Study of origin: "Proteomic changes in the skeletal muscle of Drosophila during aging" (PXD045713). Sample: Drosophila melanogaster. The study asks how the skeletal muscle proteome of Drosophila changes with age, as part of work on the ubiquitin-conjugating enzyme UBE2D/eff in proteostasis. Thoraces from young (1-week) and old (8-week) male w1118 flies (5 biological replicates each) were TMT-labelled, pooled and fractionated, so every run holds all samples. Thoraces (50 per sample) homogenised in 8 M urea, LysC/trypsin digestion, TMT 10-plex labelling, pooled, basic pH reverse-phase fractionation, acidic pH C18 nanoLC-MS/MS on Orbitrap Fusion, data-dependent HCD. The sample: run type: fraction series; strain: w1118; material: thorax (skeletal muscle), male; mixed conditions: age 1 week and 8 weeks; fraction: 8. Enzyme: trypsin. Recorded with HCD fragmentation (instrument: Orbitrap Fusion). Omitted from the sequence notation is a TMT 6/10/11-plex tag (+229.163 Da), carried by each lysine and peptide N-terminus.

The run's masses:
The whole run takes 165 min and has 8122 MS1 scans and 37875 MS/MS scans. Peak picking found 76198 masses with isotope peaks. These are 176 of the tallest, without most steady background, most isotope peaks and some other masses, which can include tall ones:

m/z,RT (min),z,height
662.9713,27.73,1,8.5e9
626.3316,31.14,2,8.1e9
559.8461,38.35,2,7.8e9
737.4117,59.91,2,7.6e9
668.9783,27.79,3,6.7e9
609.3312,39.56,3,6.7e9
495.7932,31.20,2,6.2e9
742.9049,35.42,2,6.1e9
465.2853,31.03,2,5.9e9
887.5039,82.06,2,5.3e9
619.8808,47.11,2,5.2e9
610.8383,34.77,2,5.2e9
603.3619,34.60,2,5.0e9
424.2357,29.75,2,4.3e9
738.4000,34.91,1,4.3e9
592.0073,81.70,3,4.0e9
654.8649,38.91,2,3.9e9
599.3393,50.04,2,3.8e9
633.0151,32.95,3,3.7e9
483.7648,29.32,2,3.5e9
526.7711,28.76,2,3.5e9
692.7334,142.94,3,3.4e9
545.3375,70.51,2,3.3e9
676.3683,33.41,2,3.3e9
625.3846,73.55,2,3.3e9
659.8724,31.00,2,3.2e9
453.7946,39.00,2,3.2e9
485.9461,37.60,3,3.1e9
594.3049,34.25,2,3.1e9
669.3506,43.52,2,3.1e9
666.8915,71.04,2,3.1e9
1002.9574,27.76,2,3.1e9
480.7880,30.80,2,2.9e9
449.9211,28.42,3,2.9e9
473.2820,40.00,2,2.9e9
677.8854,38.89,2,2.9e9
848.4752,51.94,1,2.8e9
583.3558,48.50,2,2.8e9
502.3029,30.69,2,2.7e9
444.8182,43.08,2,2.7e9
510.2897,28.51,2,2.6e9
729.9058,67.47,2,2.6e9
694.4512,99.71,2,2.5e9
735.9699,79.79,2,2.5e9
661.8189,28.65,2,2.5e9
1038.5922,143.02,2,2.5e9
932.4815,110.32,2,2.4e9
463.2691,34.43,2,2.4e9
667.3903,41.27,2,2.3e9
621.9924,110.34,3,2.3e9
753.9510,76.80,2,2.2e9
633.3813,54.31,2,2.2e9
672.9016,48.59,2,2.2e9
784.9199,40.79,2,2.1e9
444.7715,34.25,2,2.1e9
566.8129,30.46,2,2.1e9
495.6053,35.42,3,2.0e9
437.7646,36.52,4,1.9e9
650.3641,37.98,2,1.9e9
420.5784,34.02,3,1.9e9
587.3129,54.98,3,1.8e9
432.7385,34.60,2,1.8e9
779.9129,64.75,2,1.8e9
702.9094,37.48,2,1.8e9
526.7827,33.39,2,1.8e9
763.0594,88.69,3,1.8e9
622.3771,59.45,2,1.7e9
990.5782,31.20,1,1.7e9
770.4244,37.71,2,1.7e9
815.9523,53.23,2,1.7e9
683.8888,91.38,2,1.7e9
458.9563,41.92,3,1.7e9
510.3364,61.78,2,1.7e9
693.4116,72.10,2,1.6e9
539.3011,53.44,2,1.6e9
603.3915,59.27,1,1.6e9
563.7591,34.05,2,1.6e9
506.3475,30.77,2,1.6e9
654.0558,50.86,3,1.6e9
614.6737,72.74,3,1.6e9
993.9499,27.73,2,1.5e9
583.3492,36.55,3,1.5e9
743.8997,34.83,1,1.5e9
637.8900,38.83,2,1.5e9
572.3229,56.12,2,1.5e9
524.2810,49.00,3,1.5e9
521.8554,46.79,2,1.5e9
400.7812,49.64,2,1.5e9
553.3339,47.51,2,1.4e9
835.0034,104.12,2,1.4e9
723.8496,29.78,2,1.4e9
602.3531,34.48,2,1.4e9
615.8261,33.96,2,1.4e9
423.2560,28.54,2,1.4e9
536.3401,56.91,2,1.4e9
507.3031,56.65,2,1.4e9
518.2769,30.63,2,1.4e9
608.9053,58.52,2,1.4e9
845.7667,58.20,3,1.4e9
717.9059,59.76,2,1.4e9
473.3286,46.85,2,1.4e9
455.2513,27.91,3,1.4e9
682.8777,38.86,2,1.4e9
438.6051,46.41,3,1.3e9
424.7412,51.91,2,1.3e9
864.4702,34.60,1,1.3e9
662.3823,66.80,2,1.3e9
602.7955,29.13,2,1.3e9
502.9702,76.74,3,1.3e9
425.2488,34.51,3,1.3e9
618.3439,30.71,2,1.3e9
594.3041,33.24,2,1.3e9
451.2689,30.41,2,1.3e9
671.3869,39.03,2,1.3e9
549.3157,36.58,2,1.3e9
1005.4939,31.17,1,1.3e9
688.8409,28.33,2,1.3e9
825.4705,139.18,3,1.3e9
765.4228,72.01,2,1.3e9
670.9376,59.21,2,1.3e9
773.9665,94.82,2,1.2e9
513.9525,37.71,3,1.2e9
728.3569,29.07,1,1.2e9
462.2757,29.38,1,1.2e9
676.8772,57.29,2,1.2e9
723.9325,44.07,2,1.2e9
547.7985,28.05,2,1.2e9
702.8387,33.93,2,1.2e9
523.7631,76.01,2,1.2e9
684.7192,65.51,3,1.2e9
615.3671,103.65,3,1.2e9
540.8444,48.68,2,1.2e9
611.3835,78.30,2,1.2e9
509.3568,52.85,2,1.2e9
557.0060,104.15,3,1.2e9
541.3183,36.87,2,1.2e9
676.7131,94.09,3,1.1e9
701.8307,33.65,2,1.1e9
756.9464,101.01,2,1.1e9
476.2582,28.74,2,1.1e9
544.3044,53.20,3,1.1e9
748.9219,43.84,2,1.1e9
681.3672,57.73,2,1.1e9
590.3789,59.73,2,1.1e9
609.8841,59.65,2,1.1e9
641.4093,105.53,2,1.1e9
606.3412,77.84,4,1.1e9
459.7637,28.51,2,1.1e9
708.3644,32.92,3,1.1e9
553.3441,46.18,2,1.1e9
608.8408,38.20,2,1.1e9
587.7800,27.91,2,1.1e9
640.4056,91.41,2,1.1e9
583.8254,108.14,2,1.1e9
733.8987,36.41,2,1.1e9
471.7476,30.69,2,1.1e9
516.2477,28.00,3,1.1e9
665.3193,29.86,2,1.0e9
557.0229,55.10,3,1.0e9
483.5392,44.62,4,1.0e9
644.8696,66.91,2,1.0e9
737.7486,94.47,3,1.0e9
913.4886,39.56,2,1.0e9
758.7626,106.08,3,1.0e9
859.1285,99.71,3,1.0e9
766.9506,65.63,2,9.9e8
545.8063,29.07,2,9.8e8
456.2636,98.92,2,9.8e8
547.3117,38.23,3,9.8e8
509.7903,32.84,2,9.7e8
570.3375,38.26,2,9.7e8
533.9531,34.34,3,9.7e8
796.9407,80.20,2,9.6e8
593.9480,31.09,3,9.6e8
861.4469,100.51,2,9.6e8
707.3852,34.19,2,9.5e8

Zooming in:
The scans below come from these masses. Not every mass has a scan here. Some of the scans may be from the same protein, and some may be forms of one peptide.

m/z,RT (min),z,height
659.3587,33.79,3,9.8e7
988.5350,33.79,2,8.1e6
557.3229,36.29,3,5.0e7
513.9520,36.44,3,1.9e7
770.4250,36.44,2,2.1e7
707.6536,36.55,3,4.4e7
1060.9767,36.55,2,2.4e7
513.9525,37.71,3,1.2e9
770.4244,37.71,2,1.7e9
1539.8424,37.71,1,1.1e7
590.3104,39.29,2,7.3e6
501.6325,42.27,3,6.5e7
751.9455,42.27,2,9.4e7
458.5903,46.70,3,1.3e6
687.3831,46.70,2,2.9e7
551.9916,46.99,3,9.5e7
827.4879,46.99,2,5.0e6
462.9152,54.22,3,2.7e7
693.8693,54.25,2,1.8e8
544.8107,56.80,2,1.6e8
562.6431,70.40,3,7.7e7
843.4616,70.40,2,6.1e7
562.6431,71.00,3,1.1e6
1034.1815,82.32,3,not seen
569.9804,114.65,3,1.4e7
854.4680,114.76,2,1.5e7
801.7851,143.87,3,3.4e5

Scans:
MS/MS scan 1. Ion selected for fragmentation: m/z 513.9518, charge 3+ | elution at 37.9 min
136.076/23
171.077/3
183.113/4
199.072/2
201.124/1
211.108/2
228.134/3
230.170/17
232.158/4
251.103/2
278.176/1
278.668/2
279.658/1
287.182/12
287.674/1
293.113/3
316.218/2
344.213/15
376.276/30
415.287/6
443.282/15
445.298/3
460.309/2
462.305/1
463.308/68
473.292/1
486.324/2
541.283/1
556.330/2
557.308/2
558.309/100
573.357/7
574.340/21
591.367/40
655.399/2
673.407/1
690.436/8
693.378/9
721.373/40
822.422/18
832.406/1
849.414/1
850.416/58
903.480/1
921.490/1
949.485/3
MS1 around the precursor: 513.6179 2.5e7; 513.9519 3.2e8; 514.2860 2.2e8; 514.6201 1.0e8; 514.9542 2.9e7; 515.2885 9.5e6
ID: NVDYEVQSK
Estimated probability: 0.99
From: NADH dehydrogenase [ubiquinone] 1 alpha subcomplex subunit 10, mitochondrial (ND-42, P91929)
Peaks accounted for: 558.309 -> b3; 463.308 -> y2; 850.416 -> b5; 591.367 -> y3; 721.373 -> b4; 376.276 -> y1; 136.076 -> immonium Y; 574.340 -> y3-17; 822.422 -> a5; 230.170 -> whole tag; 443.282 -> b2; 344.213 -> b1; 287.182 -> y3-18(2+); 693.378 -> a4; 690.436 -> y4; 573.357 -> y3-18; 415.287 -> a2; 232.158 -> y2(2+); 293.113 -> YE internal; 949.485 -> b6; 228.134 -> VQ internal; 445.298 -> y2-18; 316.218 -> a1; 921.490 -> a6; 287.674 -> y3-17(2+); 541.283 -> b3-17; 832.406 -> b5-18; 673.407 -> y4-17

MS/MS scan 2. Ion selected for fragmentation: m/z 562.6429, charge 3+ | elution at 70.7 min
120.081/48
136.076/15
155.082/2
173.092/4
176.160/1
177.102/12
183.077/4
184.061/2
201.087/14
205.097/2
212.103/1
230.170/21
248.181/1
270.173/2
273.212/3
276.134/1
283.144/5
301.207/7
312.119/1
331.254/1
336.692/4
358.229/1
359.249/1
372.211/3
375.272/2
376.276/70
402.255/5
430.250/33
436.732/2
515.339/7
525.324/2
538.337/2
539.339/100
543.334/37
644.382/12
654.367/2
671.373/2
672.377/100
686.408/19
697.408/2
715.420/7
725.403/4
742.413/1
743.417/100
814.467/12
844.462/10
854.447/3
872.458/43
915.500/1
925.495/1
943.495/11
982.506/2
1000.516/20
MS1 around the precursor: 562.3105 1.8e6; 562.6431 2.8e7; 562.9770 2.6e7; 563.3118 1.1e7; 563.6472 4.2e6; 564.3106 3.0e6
ID: AELEAEAGFYK
Estimated probability: 0.99
From: Uncharacterized protein, isoform H (CG17926, M9NFP8)
Peaks accounted for: 743.417 -> b5; 672.377 -> b4; 539.339 -> y2; 376.276 -> y1; 120.081 -> immonium F; 872.458 -> b6; 543.334 -> b3; 430.250 -> b2; 230.170 -> whole tag; 1000.516 -> b8; 686.408 -> y3; 136.076 -> immonium Y; 201.087 -> EA internal; 644.382 -> a4; 177.102 -> GF-28 internal; 814.467 -> y5; 943.495 -> b7; 844.462 -> a6; 715.420 -> a5; 301.207 -> b1; 515.339 -> a3; 402.255 -> a2; 183.077 -> EA-18 internal; 725.403 -> b5-18; 173.092 -> EA-28 internal; 854.447 -> b6-18; 273.212 -> a1; 654.367 -> b4-18; 270.173 -> y2(2+); 205.097 -> GF internal; 525.324 -> b3-18; 982.506 -> b8-18; 359.249 -> y1-17; 276.134 -> AGF internal; 915.500 -> a7

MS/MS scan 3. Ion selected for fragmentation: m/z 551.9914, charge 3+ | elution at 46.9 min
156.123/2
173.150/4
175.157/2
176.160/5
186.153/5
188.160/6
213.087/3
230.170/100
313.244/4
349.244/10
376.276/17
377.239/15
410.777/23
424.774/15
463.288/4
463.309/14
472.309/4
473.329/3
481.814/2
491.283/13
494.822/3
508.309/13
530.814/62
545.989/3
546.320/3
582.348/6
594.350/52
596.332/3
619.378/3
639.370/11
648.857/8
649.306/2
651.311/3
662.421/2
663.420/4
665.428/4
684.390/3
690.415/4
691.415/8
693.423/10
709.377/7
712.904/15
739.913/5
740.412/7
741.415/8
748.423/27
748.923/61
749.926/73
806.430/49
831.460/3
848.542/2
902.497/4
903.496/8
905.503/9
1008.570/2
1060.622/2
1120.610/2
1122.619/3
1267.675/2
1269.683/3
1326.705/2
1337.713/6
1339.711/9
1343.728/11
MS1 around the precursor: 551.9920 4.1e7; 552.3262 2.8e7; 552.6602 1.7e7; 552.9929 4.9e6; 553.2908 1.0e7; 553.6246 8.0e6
ID: FNKPDMSK
Estimated probability: 0.99
From: Uncharacterized protein, isoform H (CG17926, M9NFP8)
Peaks accounted for: 230.170 -> whole tag; 530.814 -> b5(2+); 594.350 -> y3; 806.430 -> y5; 376.276 -> y1; 424.774 -> b3(2+); 377.239 -> b1; 463.309 -> y2; 491.283 -> b2; 639.370 -> y7(2+); 349.244 -> a1; 709.377 -> y4; 582.348 -> y6(2+); 463.288 -> a2; 684.390 -> NKPD internal; 546.320 -> prec-17(3+); 596.332 -> b6(2+); 545.989 -> prec-18(3+); 1060.622 -> b5; 848.542 -> b3

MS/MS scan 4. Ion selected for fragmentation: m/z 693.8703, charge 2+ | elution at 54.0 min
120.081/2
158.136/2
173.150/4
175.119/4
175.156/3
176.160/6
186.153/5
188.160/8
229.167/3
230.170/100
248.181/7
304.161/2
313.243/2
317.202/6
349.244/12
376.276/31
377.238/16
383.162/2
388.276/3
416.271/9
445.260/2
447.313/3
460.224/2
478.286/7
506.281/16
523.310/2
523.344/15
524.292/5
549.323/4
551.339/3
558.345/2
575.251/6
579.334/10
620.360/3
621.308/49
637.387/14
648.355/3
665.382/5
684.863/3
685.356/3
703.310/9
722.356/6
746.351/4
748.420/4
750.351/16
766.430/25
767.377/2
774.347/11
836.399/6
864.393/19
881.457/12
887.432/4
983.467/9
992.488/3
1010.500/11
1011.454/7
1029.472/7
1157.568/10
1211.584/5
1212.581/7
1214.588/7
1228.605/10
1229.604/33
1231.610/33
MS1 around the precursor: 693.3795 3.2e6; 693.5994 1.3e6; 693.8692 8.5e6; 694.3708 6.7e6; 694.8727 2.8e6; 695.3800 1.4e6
ID: FEDENFK
Estimated probability: 0.99
From: Peptidyl-prolyl cis-trans isomerase (Dmel\CG2852, Q9W227)
Peaks accounted for: 230.170 -> whole tag; 621.308 -> b3; 376.276 -> y1; 766.430 -> y4; 864.393 -> b5; 506.281 -> b2; 377.238 -> b1; 750.351 -> b4; 523.344 -> y2; 637.387 -> y3; 349.244 -> a1; 881.457 -> y5; 1010.500 -> y6; 983.467 -> a6; 478.286 -> a2; 1011.454 -> b6; 836.399 -> a5; 722.356 -> a4; 748.420 -> y4-18; 685.356 -> prec-17(2+); 684.863 -> prec-18(2+); 620.360 -> y3-17; 992.488 -> y6-18; 120.081 -> immonium F

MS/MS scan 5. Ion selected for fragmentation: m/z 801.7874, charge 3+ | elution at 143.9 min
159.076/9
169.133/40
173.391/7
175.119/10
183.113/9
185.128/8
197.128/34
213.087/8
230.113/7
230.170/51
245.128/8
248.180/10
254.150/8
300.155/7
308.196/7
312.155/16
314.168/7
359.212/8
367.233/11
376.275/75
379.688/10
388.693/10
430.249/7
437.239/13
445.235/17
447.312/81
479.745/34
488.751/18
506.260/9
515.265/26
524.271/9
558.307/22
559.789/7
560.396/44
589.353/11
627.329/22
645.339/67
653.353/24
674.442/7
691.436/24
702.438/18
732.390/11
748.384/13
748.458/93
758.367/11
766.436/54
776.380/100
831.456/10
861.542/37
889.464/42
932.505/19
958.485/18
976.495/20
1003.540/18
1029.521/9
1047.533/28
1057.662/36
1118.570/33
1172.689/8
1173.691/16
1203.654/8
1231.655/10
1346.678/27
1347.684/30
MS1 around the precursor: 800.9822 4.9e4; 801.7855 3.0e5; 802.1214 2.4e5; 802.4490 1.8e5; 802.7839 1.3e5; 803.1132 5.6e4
ID: EAQSMISAAIDPVIGMLAK
Estimated probability: 0.99
From: Splicing factor SRp54 (Srp54, O61646)
Peaks accounted for: 776.380 -> b5; 748.458 -> y5; 447.312 -> y2; 376.275 -> y1; 645.339 -> b4; 230.170 -> whole tag; 560.396 -> y3; 889.464 -> b6; 169.133 -> PV-28 internal; 861.542 -> y6; 1057.662 -> y8; 197.128 -> PV internal; 1118.570 -> b9; 1347.684 -> b11 M+1; 1047.533 -> b8; 1346.678 -> b11; 691.436 -> y4; 627.329 -> b4-18; 558.307 -> b3; 976.495 -> b7; 958.485 -> b7-18; 312.155 -> DPV internal; 748.384 -> a5; 758.367 -> b5-18; 367.233 -> PVIG internal; 1231.655 -> b10; 159.076 -> SA internal; 1029.521 -> b8-18; 213.087 -> DP internal; 359.212 -> b1; 1172.689 -> y9; 185.128 -> AI internal; 1203.654 -> a10; 230.113 -> SAA internal; 430.249 -> b2; 300.155 -> AID internal

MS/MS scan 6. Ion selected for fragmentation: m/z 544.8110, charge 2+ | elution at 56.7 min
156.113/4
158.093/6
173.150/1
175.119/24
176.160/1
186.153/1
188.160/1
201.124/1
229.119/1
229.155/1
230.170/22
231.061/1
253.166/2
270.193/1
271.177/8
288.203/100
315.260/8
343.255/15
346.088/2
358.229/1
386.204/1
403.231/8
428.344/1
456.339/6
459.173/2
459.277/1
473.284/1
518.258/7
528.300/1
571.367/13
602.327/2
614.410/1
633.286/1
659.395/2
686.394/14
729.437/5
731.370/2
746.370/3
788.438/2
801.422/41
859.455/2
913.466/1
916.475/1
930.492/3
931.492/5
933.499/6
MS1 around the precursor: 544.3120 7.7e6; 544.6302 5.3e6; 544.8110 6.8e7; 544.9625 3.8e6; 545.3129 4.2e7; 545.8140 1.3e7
ID: LLDDDLR
Estimated probability: 0.50
Other contenders: LIDDDLR (prob. 0.50)
From: Uncharacterized protein, isoform H (CG17926, M9NFP8)
Peaks accounted for, assuming the first: 288.203 -> y2; 801.422 -> b5; 175.119 -> y1; 230.170 -> whole tag; 343.255 -> b1; 686.394 -> b4; 571.367 -> b3; 403.231 -> y3; 315.260 -> a1; 271.177 -> y2-17; 518.258 -> y4; 456.339 -> b2; 158.093 -> y1-17; 746.370 -> y6; 459.173 -> LDDD internal; 346.088 -> DDD internal; 201.124 -> LD-28 internal; 633.286 -> y5; 270.193 -> y2-18; 229.119 -> LD internal; 428.344 -> a2; 231.061 -> DD internal; 386.204 -> y3-17

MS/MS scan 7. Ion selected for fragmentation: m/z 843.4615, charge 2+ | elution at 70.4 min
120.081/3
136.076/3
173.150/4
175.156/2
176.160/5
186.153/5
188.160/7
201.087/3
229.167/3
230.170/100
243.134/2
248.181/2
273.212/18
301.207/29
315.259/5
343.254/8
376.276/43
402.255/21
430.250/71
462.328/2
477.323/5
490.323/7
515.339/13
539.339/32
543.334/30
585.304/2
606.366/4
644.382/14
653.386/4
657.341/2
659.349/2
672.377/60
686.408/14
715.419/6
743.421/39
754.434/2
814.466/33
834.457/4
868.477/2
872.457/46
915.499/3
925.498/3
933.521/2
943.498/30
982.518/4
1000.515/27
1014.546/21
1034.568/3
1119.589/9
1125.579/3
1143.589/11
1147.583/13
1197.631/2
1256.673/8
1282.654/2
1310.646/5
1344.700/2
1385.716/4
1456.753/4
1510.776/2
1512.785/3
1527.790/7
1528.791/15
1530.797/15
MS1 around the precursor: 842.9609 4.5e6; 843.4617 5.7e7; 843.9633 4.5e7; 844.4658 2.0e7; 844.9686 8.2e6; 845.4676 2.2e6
The same neutral mass as scan 2, in a different charge state and at about the same time. Shared peaks include that scan's b5, b6, b7, b8, y1, y2, y3 and y5.
ID: AELEAEAGFYK
Estimated probability: 0.99
From: Uncharacterized protein, isoform H (CG17926, M9NFP8)
Peaks accounted for: 230.170 -> whole tag; 430.250 -> b2; 672.377 -> b4; 872.457 -> b6; 376.276 -> y1; 743.421 -> b5; 814.466 -> y5; 539.339 -> y2; 543.334 -> b3; 943.498 -> b7; 301.207 -> b1; 1000.515 -> b8; 402.255 -> a2; 1014.546 -> y7; 273.212 -> a1; 644.382 -> a4; 686.408 -> y3; 1147.583 -> b9; 515.339 -> a3; 1143.589 -> y8; 1119.589 -> a9; 1256.673 -> y9; 715.419 -> a5; 1310.646 -> b10; 1385.716 -> y10; 834.457 -> prec-18(2+); 120.081 -> immonium F; 201.087 -> EA internal; 915.499 -> a7; 1125.579 -> y8-18; 136.076 -> immonium Y; 243.134 -> EL internal; 1282.654 -> a10
Another precursor seems to contribute: LFYTNNVETK, charge 2, m/z 843.98; its peaks: 477.323 -> y2; 490.323 -> b2; 606.366 -> y3; 653.386 -> b3; 754.434 -> b4; 868.477 -> b5; 933.521 -> y6; 982.518 -> b6; 1034.568 -> y7; 1197.631 -> y8; 1344.700 -> y9

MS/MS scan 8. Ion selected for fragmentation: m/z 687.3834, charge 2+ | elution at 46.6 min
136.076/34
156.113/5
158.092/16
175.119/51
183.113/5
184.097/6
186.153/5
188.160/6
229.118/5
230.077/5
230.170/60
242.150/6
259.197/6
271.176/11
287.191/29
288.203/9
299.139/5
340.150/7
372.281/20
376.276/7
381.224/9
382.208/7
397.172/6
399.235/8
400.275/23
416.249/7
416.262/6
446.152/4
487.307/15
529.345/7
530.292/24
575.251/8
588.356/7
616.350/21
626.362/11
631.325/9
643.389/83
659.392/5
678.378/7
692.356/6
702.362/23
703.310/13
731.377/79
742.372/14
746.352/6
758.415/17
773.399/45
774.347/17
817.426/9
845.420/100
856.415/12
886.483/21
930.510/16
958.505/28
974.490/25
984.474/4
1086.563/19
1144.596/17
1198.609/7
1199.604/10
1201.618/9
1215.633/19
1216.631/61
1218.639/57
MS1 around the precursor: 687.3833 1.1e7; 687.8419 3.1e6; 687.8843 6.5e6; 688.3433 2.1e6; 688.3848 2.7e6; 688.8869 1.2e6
ID: GISEDNIQLR
Estimated probability: 0.99
From: Uncharacterized protein, isoform H (CG17926, M9NFP8)
Peaks accounted for: 845.420 -> b6; 643.389 -> y5; 731.377 -> b5; 230.170 -> whole tag; 175.119 -> y1; 287.191 -> b1; 958.505 -> b7; 974.490 -> y8; 400.275 -> b2; 616.350 -> b4; 372.281 -> a2; 1086.563 -> b8; 758.415 -> y6; 930.510 -> a7; 158.092 -> y1-17; 487.307 -> b3; 271.176 -> y2-17; 626.362 -> y5-17; 817.426 -> a6; 288.203 -> y2; 399.235 -> y3-17; 529.345 -> y4; 678.378 -> prec-18(2+); 588.356 -> a4; 242.150 -> IQ internal; 259.197 -> a1; 416.262 -> y3; 230.077 -> DN internal; 446.152 -> SEDN internal

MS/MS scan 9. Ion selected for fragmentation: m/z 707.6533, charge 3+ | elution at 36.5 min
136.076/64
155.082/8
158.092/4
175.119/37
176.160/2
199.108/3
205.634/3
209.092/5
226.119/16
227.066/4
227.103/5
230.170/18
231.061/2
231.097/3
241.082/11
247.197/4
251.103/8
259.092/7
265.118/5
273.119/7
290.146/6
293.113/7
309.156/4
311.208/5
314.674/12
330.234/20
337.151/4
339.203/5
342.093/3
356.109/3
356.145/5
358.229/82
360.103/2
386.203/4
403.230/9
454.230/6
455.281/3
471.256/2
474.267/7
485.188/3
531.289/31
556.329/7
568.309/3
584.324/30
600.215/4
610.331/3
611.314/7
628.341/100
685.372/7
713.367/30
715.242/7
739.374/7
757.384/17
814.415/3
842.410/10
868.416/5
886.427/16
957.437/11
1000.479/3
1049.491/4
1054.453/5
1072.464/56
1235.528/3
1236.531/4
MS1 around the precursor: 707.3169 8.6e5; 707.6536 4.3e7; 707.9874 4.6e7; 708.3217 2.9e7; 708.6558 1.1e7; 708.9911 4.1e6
ID: QPEEEDDYEEPGALDR
Estimated probability: 0.99
From: Uncharacterized protein, isoform H (CG17926, M9NFP8)
Peaks accounted for: 628.341 -> y6; 358.229 -> b1; 136.076 -> immonium Y; 1072.464 -> b7; 175.119 -> y1; 531.289 -> y5; 584.324 -> b3; 713.367 -> b4; 330.234 -> a1; 230.170 -> whole tag; 757.384 -> y7; 226.119 -> PGA internal; 886.427 -> y8; 314.674 -> y6(2+); 957.437 -> b6; 241.082 -> EE-18 internal; 842.410 -> b5; 403.230 -> y3; 155.082 -> PG internal; 739.374 -> y7-18; 259.092 -> EE internal; 611.314 -> y6-17; 715.242 -> PEEEDD internal; 273.119 -> y2-17; 685.372 -> a4; 293.113 -> YE internal; 474.267 -> y4; 556.329 -> a3; 290.146 -> y2; 454.230 -> PGALD internal; 209.092 -> PE-18 internal; 868.416 -> y8-18; 1054.453 -> b7-18; 227.103 -> PE internal; 265.118 -> YE-28 internal; 339.203 -> PGAL internal; 356.145 -> PEE internal; 1049.491 -> y9; 158.092 -> y1-17; 386.203 -> y3-17; 600.215 -> PEEED internal; 1236.531 -> b8 M+1; 342.093 -> EDD-18 internal; 814.415 -> a5; 610.331 -> y6-18; 455.281 -> b2; 199.108 -> PE-28 internal; 231.097 -> EE-28 internal; 1235.528 -> b8; 485.188 -> PEEE internal; 231.061 -> DD internal; 360.103 -> EDD internal

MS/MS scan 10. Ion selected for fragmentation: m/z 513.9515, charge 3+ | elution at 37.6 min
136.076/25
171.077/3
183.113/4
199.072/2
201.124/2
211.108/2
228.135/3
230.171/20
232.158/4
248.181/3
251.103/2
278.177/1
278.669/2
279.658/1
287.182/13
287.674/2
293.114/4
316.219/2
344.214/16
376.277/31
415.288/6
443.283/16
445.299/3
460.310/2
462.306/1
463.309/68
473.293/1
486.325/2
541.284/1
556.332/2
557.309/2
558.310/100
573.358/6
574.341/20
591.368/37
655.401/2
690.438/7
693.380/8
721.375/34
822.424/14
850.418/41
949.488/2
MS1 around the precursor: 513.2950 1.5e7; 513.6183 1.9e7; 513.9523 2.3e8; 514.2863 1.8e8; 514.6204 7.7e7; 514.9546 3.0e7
Same precursor as scan 1 and at about the same time. The peaks in common include scan 1's b4, b5, b6, y1, y2, y2(2+), y3 and y4.
ID: NVDYEVQSK
Estimated probability: 0.99
From: NADH dehydrogenase [ubiquinone] 1 alpha subcomplex subunit 10, mitochondrial (ND-42, P91929)
Peaks accounted for: 558.310 -> b3; 463.309 -> y2; 850.418 -> b5; 591.368 -> y3; 721.375 -> b4; 376.277 -> y1; 136.076 -> immonium Y; 574.341 -> y3-17; 230.171 -> whole tag; 344.214 -> b1; 443.283 -> b2; 822.424 -> a5; 287.182 -> y3-18(2+); 693.380 -> a4; 690.438 -> y4; 415.288 -> a2; 573.358 -> y3-18; 232.158 -> y2(2+); 293.114 -> YE internal; 228.135 -> VQ internal; 445.299 -> y2-18; 316.219 -> a1; 949.488 -> b6; 287.674 -> y3-17(2+); 541.284 -> b3-17

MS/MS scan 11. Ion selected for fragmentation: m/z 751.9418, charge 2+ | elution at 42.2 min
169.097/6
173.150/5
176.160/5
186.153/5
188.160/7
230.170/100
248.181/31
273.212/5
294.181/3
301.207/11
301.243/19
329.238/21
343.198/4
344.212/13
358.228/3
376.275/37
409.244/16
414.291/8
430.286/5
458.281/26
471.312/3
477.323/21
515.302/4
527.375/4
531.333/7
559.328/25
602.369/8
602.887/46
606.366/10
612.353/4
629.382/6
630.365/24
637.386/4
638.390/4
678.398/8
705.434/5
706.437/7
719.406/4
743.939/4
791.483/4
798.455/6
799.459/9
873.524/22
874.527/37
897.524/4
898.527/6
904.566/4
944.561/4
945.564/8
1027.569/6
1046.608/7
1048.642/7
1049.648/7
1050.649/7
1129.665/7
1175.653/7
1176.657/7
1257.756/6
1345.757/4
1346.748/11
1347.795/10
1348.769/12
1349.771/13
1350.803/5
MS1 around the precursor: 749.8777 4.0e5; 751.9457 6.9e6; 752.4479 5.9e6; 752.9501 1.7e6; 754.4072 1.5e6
ID: VETAPAVETK
Estimated probability: 0.99
From: LD30448p (CG10576, Q5U0Z2)
Peaks accounted for: 230.170 -> whole tag; 376.275 -> y1; 458.281 -> b2; 559.328 -> b3; 630.365 -> b4; 873.524 -> y6; 329.238 -> b1; 477.323 -> y2; 301.243 -> a1; 606.366 -> y3; 602.369 -> a4; 531.333 -> a3; 798.455 -> b6; 705.434 -> y4; 430.286 -> a2; 944.561 -> y7; 897.524 -> b7; 612.353 -> b4-18

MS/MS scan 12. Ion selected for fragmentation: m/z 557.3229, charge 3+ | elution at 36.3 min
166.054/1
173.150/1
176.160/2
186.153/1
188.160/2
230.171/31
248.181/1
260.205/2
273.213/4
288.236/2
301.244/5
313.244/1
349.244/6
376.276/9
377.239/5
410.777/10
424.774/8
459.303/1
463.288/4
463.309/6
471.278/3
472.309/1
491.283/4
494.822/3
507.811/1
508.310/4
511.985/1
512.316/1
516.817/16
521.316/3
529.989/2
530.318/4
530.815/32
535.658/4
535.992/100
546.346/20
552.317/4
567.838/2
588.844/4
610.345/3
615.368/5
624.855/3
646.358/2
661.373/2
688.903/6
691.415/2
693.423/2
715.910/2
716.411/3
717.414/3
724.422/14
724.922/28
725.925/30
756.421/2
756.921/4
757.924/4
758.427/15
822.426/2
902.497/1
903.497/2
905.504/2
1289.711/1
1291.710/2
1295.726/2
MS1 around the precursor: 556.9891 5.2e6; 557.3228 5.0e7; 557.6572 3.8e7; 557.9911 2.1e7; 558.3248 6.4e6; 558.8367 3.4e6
Against scan 3, the neutral mass is about 15.99 Da heavier. Shared peaks include that scan's b1, b2, b3(2+), b5(2+), y1 and y2. Shifted by that mass: that scan's y3 to 610.345, y5 to 822.426.
ID: FNKPDM[Oxidation]SK
Estimated probability: 0.99
From: Uncharacterized protein, isoform H (CG17926, M9NFP8)
Peaks accounted for: 535.992 -> prec-64(3+); 530.815 -> b5(2+); 230.171 -> whole tag; 546.346 -> y3-64; 758.427 -> y5-64; 376.276 -> y1; 424.774 -> b3(2+); 349.244 -> a1; 463.309 -> y2; 377.239 -> b1; 491.283 -> b2; 463.288 -> a2; 610.345 -> y3; 661.373 -> y4-64; 822.426 -> y5

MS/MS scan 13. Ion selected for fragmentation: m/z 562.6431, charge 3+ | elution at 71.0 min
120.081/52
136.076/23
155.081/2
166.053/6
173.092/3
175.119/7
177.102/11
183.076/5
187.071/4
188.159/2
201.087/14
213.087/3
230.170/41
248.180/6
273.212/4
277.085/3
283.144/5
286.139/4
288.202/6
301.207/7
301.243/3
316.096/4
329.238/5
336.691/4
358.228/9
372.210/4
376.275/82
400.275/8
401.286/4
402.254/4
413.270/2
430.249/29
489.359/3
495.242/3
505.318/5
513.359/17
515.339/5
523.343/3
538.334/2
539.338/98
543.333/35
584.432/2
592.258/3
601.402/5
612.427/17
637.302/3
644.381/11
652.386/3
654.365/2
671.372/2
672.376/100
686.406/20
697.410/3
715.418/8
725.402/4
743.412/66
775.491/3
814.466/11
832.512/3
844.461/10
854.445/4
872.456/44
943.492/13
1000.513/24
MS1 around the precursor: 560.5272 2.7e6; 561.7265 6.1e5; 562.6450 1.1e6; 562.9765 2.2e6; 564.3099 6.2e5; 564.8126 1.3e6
The same precursor as scan 2 and at about the same time. Recurring here: scan 2's b5, b6, b7, b8, y1, y2, y3 and y5.
ID: AELEAEAGFYK
Estimated probability: 0.99
From: Uncharacterized protein, isoform H (CG17926, M9NFP8)
Peaks accounted for: 672.376 -> b4; 539.338 -> y2; 376.275 -> y1; 743.412 -> b5; 120.081 -> immonium F; 872.456 -> b6; 230.170 -> whole tag; 543.333 -> b3; 430.249 -> b2; 1000.513 -> b8; 136.076 -> immonium Y; 686.406 -> y3; 201.087 -> EA internal; 943.492 -> b7; 644.381 -> a4; 814.466 -> y5; 844.461 -> a6; 715.418 -> a5; 301.207 -> b1; 515.339 -> a3; 183.076 -> EA-18 internal; 402.254 -> a2; 273.212 -> a1; 725.402 -> b5-18; 854.445 -> b6-18; 173.092 -> EA-28 internal; 654.365 -> b4-18

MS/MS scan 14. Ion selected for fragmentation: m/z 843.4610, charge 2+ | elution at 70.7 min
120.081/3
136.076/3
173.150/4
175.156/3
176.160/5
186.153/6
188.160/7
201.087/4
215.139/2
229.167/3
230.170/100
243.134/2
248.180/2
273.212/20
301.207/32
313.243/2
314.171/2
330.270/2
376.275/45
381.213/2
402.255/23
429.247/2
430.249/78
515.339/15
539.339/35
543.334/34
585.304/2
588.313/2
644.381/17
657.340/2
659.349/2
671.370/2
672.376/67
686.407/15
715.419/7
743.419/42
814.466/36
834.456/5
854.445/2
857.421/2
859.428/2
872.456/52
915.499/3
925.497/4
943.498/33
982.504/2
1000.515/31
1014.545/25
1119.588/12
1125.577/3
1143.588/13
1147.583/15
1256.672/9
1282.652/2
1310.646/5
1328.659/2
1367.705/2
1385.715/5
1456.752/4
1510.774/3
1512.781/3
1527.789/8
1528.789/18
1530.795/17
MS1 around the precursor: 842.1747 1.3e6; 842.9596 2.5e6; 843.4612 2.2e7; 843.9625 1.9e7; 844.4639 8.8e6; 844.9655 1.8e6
Same neutral mass as scan 13, at another charge and at about the same time. Shared peaks include that scan's b5, b6, b7, b8, y1, y2, y3 and y5.
ID: AELEAEAGFYK
Estimated probability: 0.99
From: Uncharacterized protein, isoform H (CG17926, M9NFP8)
Peaks accounted for: 230.170 -> whole tag; 430.249 -> b2; 672.376 -> b4; 872.456 -> b6; 376.275 -> y1; 743.419 -> b5; 814.466 -> y5; 539.339 -> y2; 543.334 -> b3; 943.498 -> b7; 301.207 -> b1; 1000.515 -> b8; 1014.545 -> y7; 402.255 -> a2; 273.212 -> a1; 644.381 -> a4; 1147.583 -> b9; 686.407 -> y3; 515.339 -> a3; 1143.588 -> y8; 1119.588 -> a9; 1256.672 -> y9; 715.419 -> a5; 1385.715 -> y10; 1310.646 -> b10; 834.456 -> prec-18(2+); 201.087 -> EA internal; 1125.577 -> y8-18; 136.076 -> immonium Y; 120.081 -> immonium F; 915.499 -> a7; 243.134 -> EL internal; 1282.652 -> a10; 215.139 -> EL-28 internal; 854.445 -> b6-18; 982.504 -> b8-18; 314.171 -> LEA internal; 1367.705 -> y10-18

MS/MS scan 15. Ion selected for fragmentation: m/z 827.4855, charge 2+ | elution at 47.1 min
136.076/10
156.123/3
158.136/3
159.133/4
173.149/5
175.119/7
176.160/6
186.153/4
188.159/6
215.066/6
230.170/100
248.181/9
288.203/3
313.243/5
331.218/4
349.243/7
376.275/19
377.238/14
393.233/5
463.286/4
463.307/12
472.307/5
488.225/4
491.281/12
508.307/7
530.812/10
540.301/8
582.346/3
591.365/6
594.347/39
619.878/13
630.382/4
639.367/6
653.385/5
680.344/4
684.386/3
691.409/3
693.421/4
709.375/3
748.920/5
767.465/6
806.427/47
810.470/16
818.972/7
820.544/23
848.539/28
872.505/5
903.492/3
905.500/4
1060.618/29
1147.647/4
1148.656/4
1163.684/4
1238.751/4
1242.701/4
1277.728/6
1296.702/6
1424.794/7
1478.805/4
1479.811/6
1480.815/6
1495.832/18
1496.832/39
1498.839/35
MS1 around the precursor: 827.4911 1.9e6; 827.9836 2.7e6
Same neutral mass as scan 3, at another charge and at about the same time. Shared peaks include that scan's b5(2+), y1, y2, y3, y4, y5, y6(2+) and y7(2+).
ID: FNKPDMSK
Estimated probability: 0.99
From: Uncharacterized protein, isoform H (CG17926, M9NFP8)
Peaks accounted for: 230.170 -> whole tag; 806.427 -> y5; 594.347 -> y3; 1060.618 -> b5; 848.539 -> b3; 820.544 -> a3; 376.275 -> y1; 377.238 -> b1; 463.307 -> y2; 491.281 -> b2; 530.812 -> b5(2+); 349.243 -> a1; 818.972 -> prec-17(2+); 639.367 -> y7(2+); 1277.728 -> y7; 1163.684 -> y6; 463.286 -> a2; 709.375 -> y4; 684.386 -> NKPD internal; 582.346 -> y6(2+)

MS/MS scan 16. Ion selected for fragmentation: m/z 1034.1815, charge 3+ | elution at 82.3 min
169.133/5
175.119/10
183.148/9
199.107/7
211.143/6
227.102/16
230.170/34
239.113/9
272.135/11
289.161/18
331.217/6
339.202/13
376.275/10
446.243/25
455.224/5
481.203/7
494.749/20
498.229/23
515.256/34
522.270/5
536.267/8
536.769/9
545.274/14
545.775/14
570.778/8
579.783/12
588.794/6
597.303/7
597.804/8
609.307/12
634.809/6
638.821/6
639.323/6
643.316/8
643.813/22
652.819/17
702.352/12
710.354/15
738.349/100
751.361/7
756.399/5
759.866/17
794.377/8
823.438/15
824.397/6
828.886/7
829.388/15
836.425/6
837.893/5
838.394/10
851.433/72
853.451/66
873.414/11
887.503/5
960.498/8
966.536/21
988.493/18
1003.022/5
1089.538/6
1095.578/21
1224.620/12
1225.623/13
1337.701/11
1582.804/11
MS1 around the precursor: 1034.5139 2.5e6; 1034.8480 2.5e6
ID: TDYEIHTSQVDSSALEELPLQPENR
Estimated probability: 0.99
From: Uncharacterized protein, isoform H (CG17926, M9NFP8)
Peaks accounted for: 738.349 -> b4; 851.433 -> b5; 853.451 -> y7; 515.256 -> y4; 230.170 -> whole tag; 446.243 -> b2; 498.229 -> y4-17; 643.813 -> b9-18(2+); 966.536 -> y8; 1095.578 -> y9; 494.749 -> b6(2+); 988.493 -> b6; 289.161 -> y2; 759.866 -> b11(2+); 652.819 -> b9(2+); 227.102 -> PE internal; 823.438 -> a5; 710.354 -> a4; 545.775 -> b7(2+) M+1; 545.274 -> b7(2+); 1225.623 -> y10 M+1; 339.202 -> PLQ internal; 1224.620 -> y10; 702.352 -> b10(2+); 609.307 -> b3; 579.783 -> b8-18(2+); 272.135 -> y2-17; 873.414 -> b14-18(2+); 1337.701 -> y11; 1582.804 -> y14; 175.119 -> y1; 838.394 -> b13-18(2+) M+1; 536.769 -> b7-18(2+) M+1; 239.113 -> HT internal; 183.148 -> LP-28 internal; 960.498 -> a6; 536.267 -> b7-18(2+); 794.377 -> b12-18(2+); 643.316 -> y5; 199.107 -> PE-28 internal; 211.143 -> LP internal; 836.425 -> y7-17; 331.217 -> b1; 588.794 -> b8(2+); 1089.538 -> b7; 756.399 -> y6; 837.893 -> b13-18(2+)

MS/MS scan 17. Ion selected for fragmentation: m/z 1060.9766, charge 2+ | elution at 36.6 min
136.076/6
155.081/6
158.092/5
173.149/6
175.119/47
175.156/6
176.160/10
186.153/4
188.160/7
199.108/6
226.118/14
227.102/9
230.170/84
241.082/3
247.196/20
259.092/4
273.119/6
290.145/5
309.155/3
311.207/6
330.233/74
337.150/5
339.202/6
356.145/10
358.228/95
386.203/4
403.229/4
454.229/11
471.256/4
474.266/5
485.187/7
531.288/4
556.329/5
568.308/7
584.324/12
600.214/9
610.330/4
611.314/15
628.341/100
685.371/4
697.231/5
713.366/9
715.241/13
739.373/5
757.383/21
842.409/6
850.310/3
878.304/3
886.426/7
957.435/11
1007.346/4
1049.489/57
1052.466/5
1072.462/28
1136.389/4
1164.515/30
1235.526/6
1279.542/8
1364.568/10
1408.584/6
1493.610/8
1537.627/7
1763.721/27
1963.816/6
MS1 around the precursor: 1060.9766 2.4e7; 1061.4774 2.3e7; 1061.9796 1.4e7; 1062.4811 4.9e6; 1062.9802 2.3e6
Same neutral mass as scan 9, at another charge and at about the same time. Recurring here: that scan's y2, y3, y4, y5, y6, y7, y8 and y9.
ID: QPEEEDDYEEPGALDR
Estimated probability: 0.99
From: Uncharacterized protein, isoform H (CG17926, M9NFP8)
Peaks accounted for: 628.341 -> y6; 358.228 -> b1; 230.170 -> whole tag; 330.233 -> a1; 1049.489 -> y9; 175.119 -> y1; 1164.515 -> y10; 1072.462 -> b7; 1763.721 -> y15; 757.383 -> y7; 611.314 -> y6-17; 226.118 -> PGA internal; 715.241 -> PEEEDD internal; 584.324 -> b3; 957.435 -> b6; 454.229 -> PGALD internal; 1364.568 -> b9; 356.145 -> PEE internal; 713.366 -> b4; 227.102 -> PE internal; 600.214 -> PEEED internal; 1493.610 -> b10; 1279.542 -> y11; 1537.627 -> y13; 485.187 -> PEEE internal; 886.426 -> y8; 339.202 -> PGAL internal; 1408.584 -> y12; 1235.526 -> b8; 273.119 -> y2-17; 136.076 -> immonium Y; 842.409 -> b5; 199.108 -> PE-28 internal; 155.081 -> PG internal; 739.373 -> y7-18; 556.329 -> a3; 1052.466 -> prec-17(2+); 474.266 -> y4; 158.092 -> y1-17; 290.145 -> y2; 685.371 -> a4; 403.229 -> y3; 386.203 -> y3-17; 531.288 -> y5; 610.330 -> y6-18; 259.092 -> EE internal; 241.082 -> EE-18 internal

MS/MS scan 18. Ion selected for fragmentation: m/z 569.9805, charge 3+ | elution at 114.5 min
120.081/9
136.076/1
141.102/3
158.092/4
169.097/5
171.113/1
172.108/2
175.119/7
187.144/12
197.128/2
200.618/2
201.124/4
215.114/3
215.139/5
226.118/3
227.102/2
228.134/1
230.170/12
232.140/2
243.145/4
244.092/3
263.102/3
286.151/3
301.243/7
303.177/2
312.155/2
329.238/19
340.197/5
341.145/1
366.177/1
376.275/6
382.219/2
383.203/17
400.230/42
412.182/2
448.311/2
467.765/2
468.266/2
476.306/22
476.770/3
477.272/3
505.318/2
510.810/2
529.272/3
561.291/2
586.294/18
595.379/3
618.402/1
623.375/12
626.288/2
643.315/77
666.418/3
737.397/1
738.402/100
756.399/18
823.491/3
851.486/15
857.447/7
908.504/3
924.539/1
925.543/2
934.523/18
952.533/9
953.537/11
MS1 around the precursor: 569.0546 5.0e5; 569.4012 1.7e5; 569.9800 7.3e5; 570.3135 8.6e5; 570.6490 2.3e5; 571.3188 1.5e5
ID: VFFDITIGGEPAGR
Estimated probability: 0.99
From: Peptidyl-prolyl cis-trans isomerase (Dmel\CG2852, Q9W227)
Peaks accounted for: 738.402 -> b4; 643.315 -> y7; 400.230 -> y4; 476.306 -> b2; 329.238 -> b1; 756.399 -> y8; 934.523 -> b6-18; 586.294 -> y6; 383.203 -> y4-17; 851.486 -> b5; 230.170 -> whole tag; 623.375 -> b3; 187.144 -> IT-28 internal; 952.533 -> b6; 120.081 -> immonium F; 175.119 -> y1; 857.447 -> y9; 301.243 -> a1; 169.097 -> PA internal; 215.139 -> IT internal; 158.092 -> y1-17; 595.379 -> a3; 529.272 -> y5; 263.102 -> FD internal; 286.151 -> y3-17; 244.092 -> GGE internal; 215.114 -> y2-17; 226.118 -> PAG internal; 141.102 -> PA-28 internal; 823.491 -> a5; 227.102 -> EP internal; 232.140 -> y2; 197.128 -> IT-18 internal; 448.311 -> a2; 303.177 -> y3; 626.288 -> y7-17; 200.618 -> y4(2+); 382.219 -> y4-18; 171.113 -> IG internal; 228.134 -> IGG internal; 341.145 -> GGEP internal; 924.539 -> a6

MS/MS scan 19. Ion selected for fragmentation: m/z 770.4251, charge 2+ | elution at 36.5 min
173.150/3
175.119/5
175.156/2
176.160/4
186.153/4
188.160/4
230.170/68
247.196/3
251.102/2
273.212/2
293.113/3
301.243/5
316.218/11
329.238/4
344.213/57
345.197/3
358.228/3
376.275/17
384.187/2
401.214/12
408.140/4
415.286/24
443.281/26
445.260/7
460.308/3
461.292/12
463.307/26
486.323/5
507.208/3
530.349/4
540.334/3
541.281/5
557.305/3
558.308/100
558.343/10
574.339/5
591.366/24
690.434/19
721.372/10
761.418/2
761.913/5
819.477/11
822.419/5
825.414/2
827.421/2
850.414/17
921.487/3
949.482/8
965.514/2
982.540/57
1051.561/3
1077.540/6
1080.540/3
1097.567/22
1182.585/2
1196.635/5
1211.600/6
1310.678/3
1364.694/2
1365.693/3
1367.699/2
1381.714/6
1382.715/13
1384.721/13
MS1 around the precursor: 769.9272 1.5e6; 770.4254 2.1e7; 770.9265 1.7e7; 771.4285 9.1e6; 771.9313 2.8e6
The same neutral mass as scan 1, in a different charge state. Shared peaks include that scan's b3, b4, b5, b6, y1, y2, y3 and y4.
ID: NVDYEVQSK
Estimated probability: 0.99
From: NADH dehydrogenase [ubiquinone] 1 alpha subcomplex subunit 10, mitochondrial (ND-42, P91929)
Peaks accounted for: 558.308 -> b3; 230.170 -> whole tag; 344.213 -> b1; 982.540 -> y6; 463.307 -> y2; 443.281 -> b2; 591.366 -> y3; 415.286 -> a2; 1097.567 -> y7; 690.434 -> y4; 850.414 -> b5; 376.275 -> y1; 819.477 -> y5; 316.218 -> a1; 721.372 -> b4; 949.482 -> b6; 1077.540 -> b7; 541.281 -> b3-17; 1196.635 -> y8; 574.339 -> y3-17; 761.913 -> prec-17(2+); 822.419 -> a5; 408.140 -> DYE internal; 1080.540 -> y7-17; 507.208 -> VDYE internal; 293.113 -> YE internal; 921.487 -> a6; 761.418 -> prec-18(2+); 965.514 -> y6-17

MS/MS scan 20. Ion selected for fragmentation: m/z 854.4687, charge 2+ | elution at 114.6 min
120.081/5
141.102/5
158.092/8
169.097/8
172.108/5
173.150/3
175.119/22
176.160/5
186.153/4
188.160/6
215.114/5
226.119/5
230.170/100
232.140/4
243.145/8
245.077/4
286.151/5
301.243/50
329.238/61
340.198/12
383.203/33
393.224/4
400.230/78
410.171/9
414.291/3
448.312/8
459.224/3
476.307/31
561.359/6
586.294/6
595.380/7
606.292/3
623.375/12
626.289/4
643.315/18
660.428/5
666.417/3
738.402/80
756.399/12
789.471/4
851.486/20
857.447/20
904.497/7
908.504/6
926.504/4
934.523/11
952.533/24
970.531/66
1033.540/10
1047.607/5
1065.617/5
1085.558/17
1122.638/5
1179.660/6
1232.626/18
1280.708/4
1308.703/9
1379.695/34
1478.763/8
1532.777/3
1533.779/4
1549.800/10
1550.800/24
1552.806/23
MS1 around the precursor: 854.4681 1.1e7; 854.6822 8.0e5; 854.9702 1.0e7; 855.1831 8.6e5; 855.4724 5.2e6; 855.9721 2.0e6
Same neutral mass as scan 18, in a different charge state and at about the same time. Shared peaks include scan 18's b6, y1, y2, y4, y6, y7, y8 and y9.
ID: VFFDITIGGEPAGR
Estimated probability: 0.99
From: Peptidyl-prolyl cis-trans isomerase (Dmel\CG2852, Q9W227)
Peaks accounted for: 230.170 -> whole tag; 738.402 -> b4; 400.230 -> y4; 970.531 -> y10; 329.238 -> b1; 301.243 -> a1; 1379.695 -> y13; 383.203 -> y4-17; 476.307 -> b2; 952.533 -> b6; 175.119 -> y1; 857.447 -> y9; 851.486 -> b5; 1232.626 -> y12; 643.315 -> y7; 1085.558 -> y11; 623.375 -> b3; 756.399 -> y8; 934.523 -> b6-18; 410.171 -> FFD internal; 1308.703 -> b10; 448.312 -> a2; 158.092 -> y1-17; 169.097 -> PA internal; 595.380 -> a3; 1179.660 -> b9; 586.294 -> y6; 286.151 -> y3-17; 120.081 -> immonium F; 215.114 -> y2-17; 1122.638 -> b8; 1065.617 -> b7; 1047.607 -> b7-18; 226.119 -> PAG internal; 141.102 -> PA-28 internal; 232.140 -> y2; 1280.708 -> a10; 626.289 -> y7-17

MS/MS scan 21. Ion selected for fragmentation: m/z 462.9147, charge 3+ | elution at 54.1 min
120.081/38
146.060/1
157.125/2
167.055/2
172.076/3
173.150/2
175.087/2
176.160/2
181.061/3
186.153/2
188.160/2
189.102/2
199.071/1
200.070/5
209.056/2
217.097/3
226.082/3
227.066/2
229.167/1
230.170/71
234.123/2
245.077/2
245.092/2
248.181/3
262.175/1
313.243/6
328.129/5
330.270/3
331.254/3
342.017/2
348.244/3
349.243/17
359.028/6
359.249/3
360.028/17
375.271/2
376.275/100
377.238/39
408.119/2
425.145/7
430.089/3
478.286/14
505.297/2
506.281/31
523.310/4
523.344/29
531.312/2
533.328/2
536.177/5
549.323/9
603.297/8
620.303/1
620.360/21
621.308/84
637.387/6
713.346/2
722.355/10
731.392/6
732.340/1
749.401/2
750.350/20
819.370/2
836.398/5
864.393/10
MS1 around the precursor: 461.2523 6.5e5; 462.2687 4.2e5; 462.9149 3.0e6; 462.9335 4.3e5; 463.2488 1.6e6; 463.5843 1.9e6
The same neutral mass as scan 4, at another charge and at about the same time. Shared peaks include that scan's b1, b2, b3, b4, b5, y1, y2 and y3.
ID: FEDENFK
Estimated probability: 0.95
From: Peptidyl-prolyl cis-trans isomerase (Dmel\CG2852, Q9W227)
Peaks accounted for: 376.275 -> y1; 621.308 -> b3; 230.170 -> whole tag; 377.238 -> b1; 120.081 -> immonium F; 506.281 -> b2; 523.344 -> y2; 620.360 -> y3-17; 750.350 -> b4; 349.243 -> a1; 478.286 -> a2; 722.355 -> a4; 864.393 -> b5; 603.297 -> b3-18; 637.387 -> y3; 836.398 -> a5; 359.249 -> y1-17; 749.401 -> y4-17; 227.066 -> ED-18 internal; 245.077 -> ED internal; 262.175 -> y2(2+); 732.340 -> b4-18

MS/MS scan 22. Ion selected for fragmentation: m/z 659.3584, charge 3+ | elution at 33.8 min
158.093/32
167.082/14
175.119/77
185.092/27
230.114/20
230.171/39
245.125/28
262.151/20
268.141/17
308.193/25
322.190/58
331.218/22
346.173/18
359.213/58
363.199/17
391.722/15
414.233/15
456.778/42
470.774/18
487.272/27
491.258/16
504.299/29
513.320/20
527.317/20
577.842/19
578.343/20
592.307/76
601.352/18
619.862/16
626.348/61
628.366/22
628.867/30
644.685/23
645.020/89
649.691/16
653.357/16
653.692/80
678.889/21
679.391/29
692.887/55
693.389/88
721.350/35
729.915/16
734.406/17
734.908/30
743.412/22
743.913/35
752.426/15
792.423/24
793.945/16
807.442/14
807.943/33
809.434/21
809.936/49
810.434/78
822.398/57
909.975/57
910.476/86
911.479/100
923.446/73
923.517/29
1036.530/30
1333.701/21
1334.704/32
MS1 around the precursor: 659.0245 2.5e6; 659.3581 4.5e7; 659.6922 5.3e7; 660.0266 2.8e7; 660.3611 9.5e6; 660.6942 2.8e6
ID: EQRPSLLTTETQTSR
Estimated probability: 0.99
From: Uncharacterized protein, isoform H (CG17926, M9NFP8)
Peaks accounted for: 693.389 -> b10(2+) M+1; 810.434 -> b5-17; 175.119 -> y1; 592.307 -> y5; 923.446 -> y8; 626.348 -> b3-17; 359.213 -> b1; 322.190 -> b3(2+); 822.398 -> y7; 692.887 -> b10(2+); 230.171 -> whole tag; 721.350 -> y6; 743.913 -> b11(2+) M+1; 1334.704 -> y12 M+1; 158.093 -> y1-17; 628.867 -> b9(2+) M+1; 1036.530 -> y9; 734.908 -> b11-18(2+) M+1; 923.517 -> b6-17; 245.125 -> y2-17; 487.272 -> b2; 185.092 -> PS internal; 628.366 -> b9(2+); 743.412 -> b11(2+); 331.218 -> a1; 809.434 -> y14(2+); 1333.701 -> y12; 578.343 -> b8(2+) M+1; 230.114 -> TQ internal; 262.151 -> y2; 527.317 -> b7(2+); 577.842 -> b8(2+); 346.173 -> y3-17; 470.774 -> b6(2+); 363.199 -> y3; 734.406 -> b11-18(2+); 653.357 -> prec-18(3+); 491.258 -> y4; 414.233 -> b5(2+); 167.082 -> PS-18 internal; 807.442 -> b12(2+)

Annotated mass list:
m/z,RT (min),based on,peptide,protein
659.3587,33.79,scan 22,EQRPSLLTTETQTSR,"Uncharacterized protein, isoform H (M9NFP8)"
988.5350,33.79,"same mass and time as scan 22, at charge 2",EQRPSLLTTETQTSR,"Uncharacterized protein, isoform H (M9NFP8)"
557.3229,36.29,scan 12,FNKPDM[Oxidation]SK,"Uncharacterized protein, isoform H (M9NFP8)"
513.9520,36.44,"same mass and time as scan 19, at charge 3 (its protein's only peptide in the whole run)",NVDYEVQSK,ND-42 (rests on one peptide)
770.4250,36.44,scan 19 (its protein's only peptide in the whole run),NVDYEVQSK,ND-42 (rests on one peptide)
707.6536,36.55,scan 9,QPEEEDDYEEPGALDR,"Uncharacterized protein, isoform H (M9NFP8)"
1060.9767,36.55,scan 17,QPEEEDDYEEPGALDR,"Uncharacterized protein, isoform H (M9NFP8)"
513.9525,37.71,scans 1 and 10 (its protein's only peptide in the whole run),NVDYEVQSK,ND-42 (rests on one peptide)
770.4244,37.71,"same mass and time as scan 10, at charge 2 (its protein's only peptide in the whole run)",NVDYEVQSK,ND-42 (rests on one peptide)
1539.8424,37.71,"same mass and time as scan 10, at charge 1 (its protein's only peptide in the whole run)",NVDYEVQSK,ND-42 (rests on one peptide)
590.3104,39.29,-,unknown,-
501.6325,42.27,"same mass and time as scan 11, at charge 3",VETAPAVETK,LD30448p (Q5U0Z2)
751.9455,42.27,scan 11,VETAPAVETK,LD30448p (Q5U0Z2)
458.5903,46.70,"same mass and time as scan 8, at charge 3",GISEDNIQLR,"Uncharacterized protein, isoform H (M9NFP8)"
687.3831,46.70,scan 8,GISEDNIQLR,"Uncharacterized protein, isoform H (M9NFP8)"
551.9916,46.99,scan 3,FNKPDMSK,"Uncharacterized protein, isoform H (M9NFP8)"
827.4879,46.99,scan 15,FNKPDMSK,"Uncharacterized protein, isoform H (M9NFP8)"
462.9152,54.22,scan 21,FEDENFK,Peptidyl-prolyl cis-trans isomerase (Q9W227)
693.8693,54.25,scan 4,FEDENFK,Peptidyl-prolyl cis-trans isomerase (Q9W227)
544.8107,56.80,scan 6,LLDDDLR (I or L uncertain),"Uncharacterized protein, isoform H (M9NFP8)"
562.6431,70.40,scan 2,AELEAEAGFYK,"Uncharacterized protein, isoform H (M9NFP8)"
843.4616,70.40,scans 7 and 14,AELEAEAGFYK,"Uncharacterized protein, isoform H (M9NFP8)"
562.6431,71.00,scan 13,AELEAEAGFYK,"Uncharacterized protein, isoform H (M9NFP8)"
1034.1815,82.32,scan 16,TDYEIHTSQVDSSALEELPLQPENR,"Uncharacterized protein, isoform H (M9NFP8)"
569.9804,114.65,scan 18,VFFDITIGGEPAGR,Peptidyl-prolyl cis-trans isomerase (Q9W227)
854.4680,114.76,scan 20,VFFDITIGGEPAGR,Peptidyl-prolyl cis-trans isomerase (Q9W227)
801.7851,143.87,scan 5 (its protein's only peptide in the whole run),EAQSMISAAIDPVIGMLAK,Srp54 (rests on one peptide)

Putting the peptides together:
- Scans 2, 3, 6, 7, 8, 9, 12, 13, 14, 15, 16, 17 and 22: 7 peptides of Uncharacterized protein, isoform H (CG17926, M9NFP8). These scans cover residues 937-961, 1046-1053, 1294-1304, 1337-1346, 1719-1734, 1939-1945 and 2297-2311 of its 2540 residues.
- Scans 4, 18, 20 and 21: 2 peptides of Peptidyl-prolyl cis-trans isomerase (Dmel\CG2852, Q9W227). These scans cover residues 31-44 and 108-114 of its 205 residues.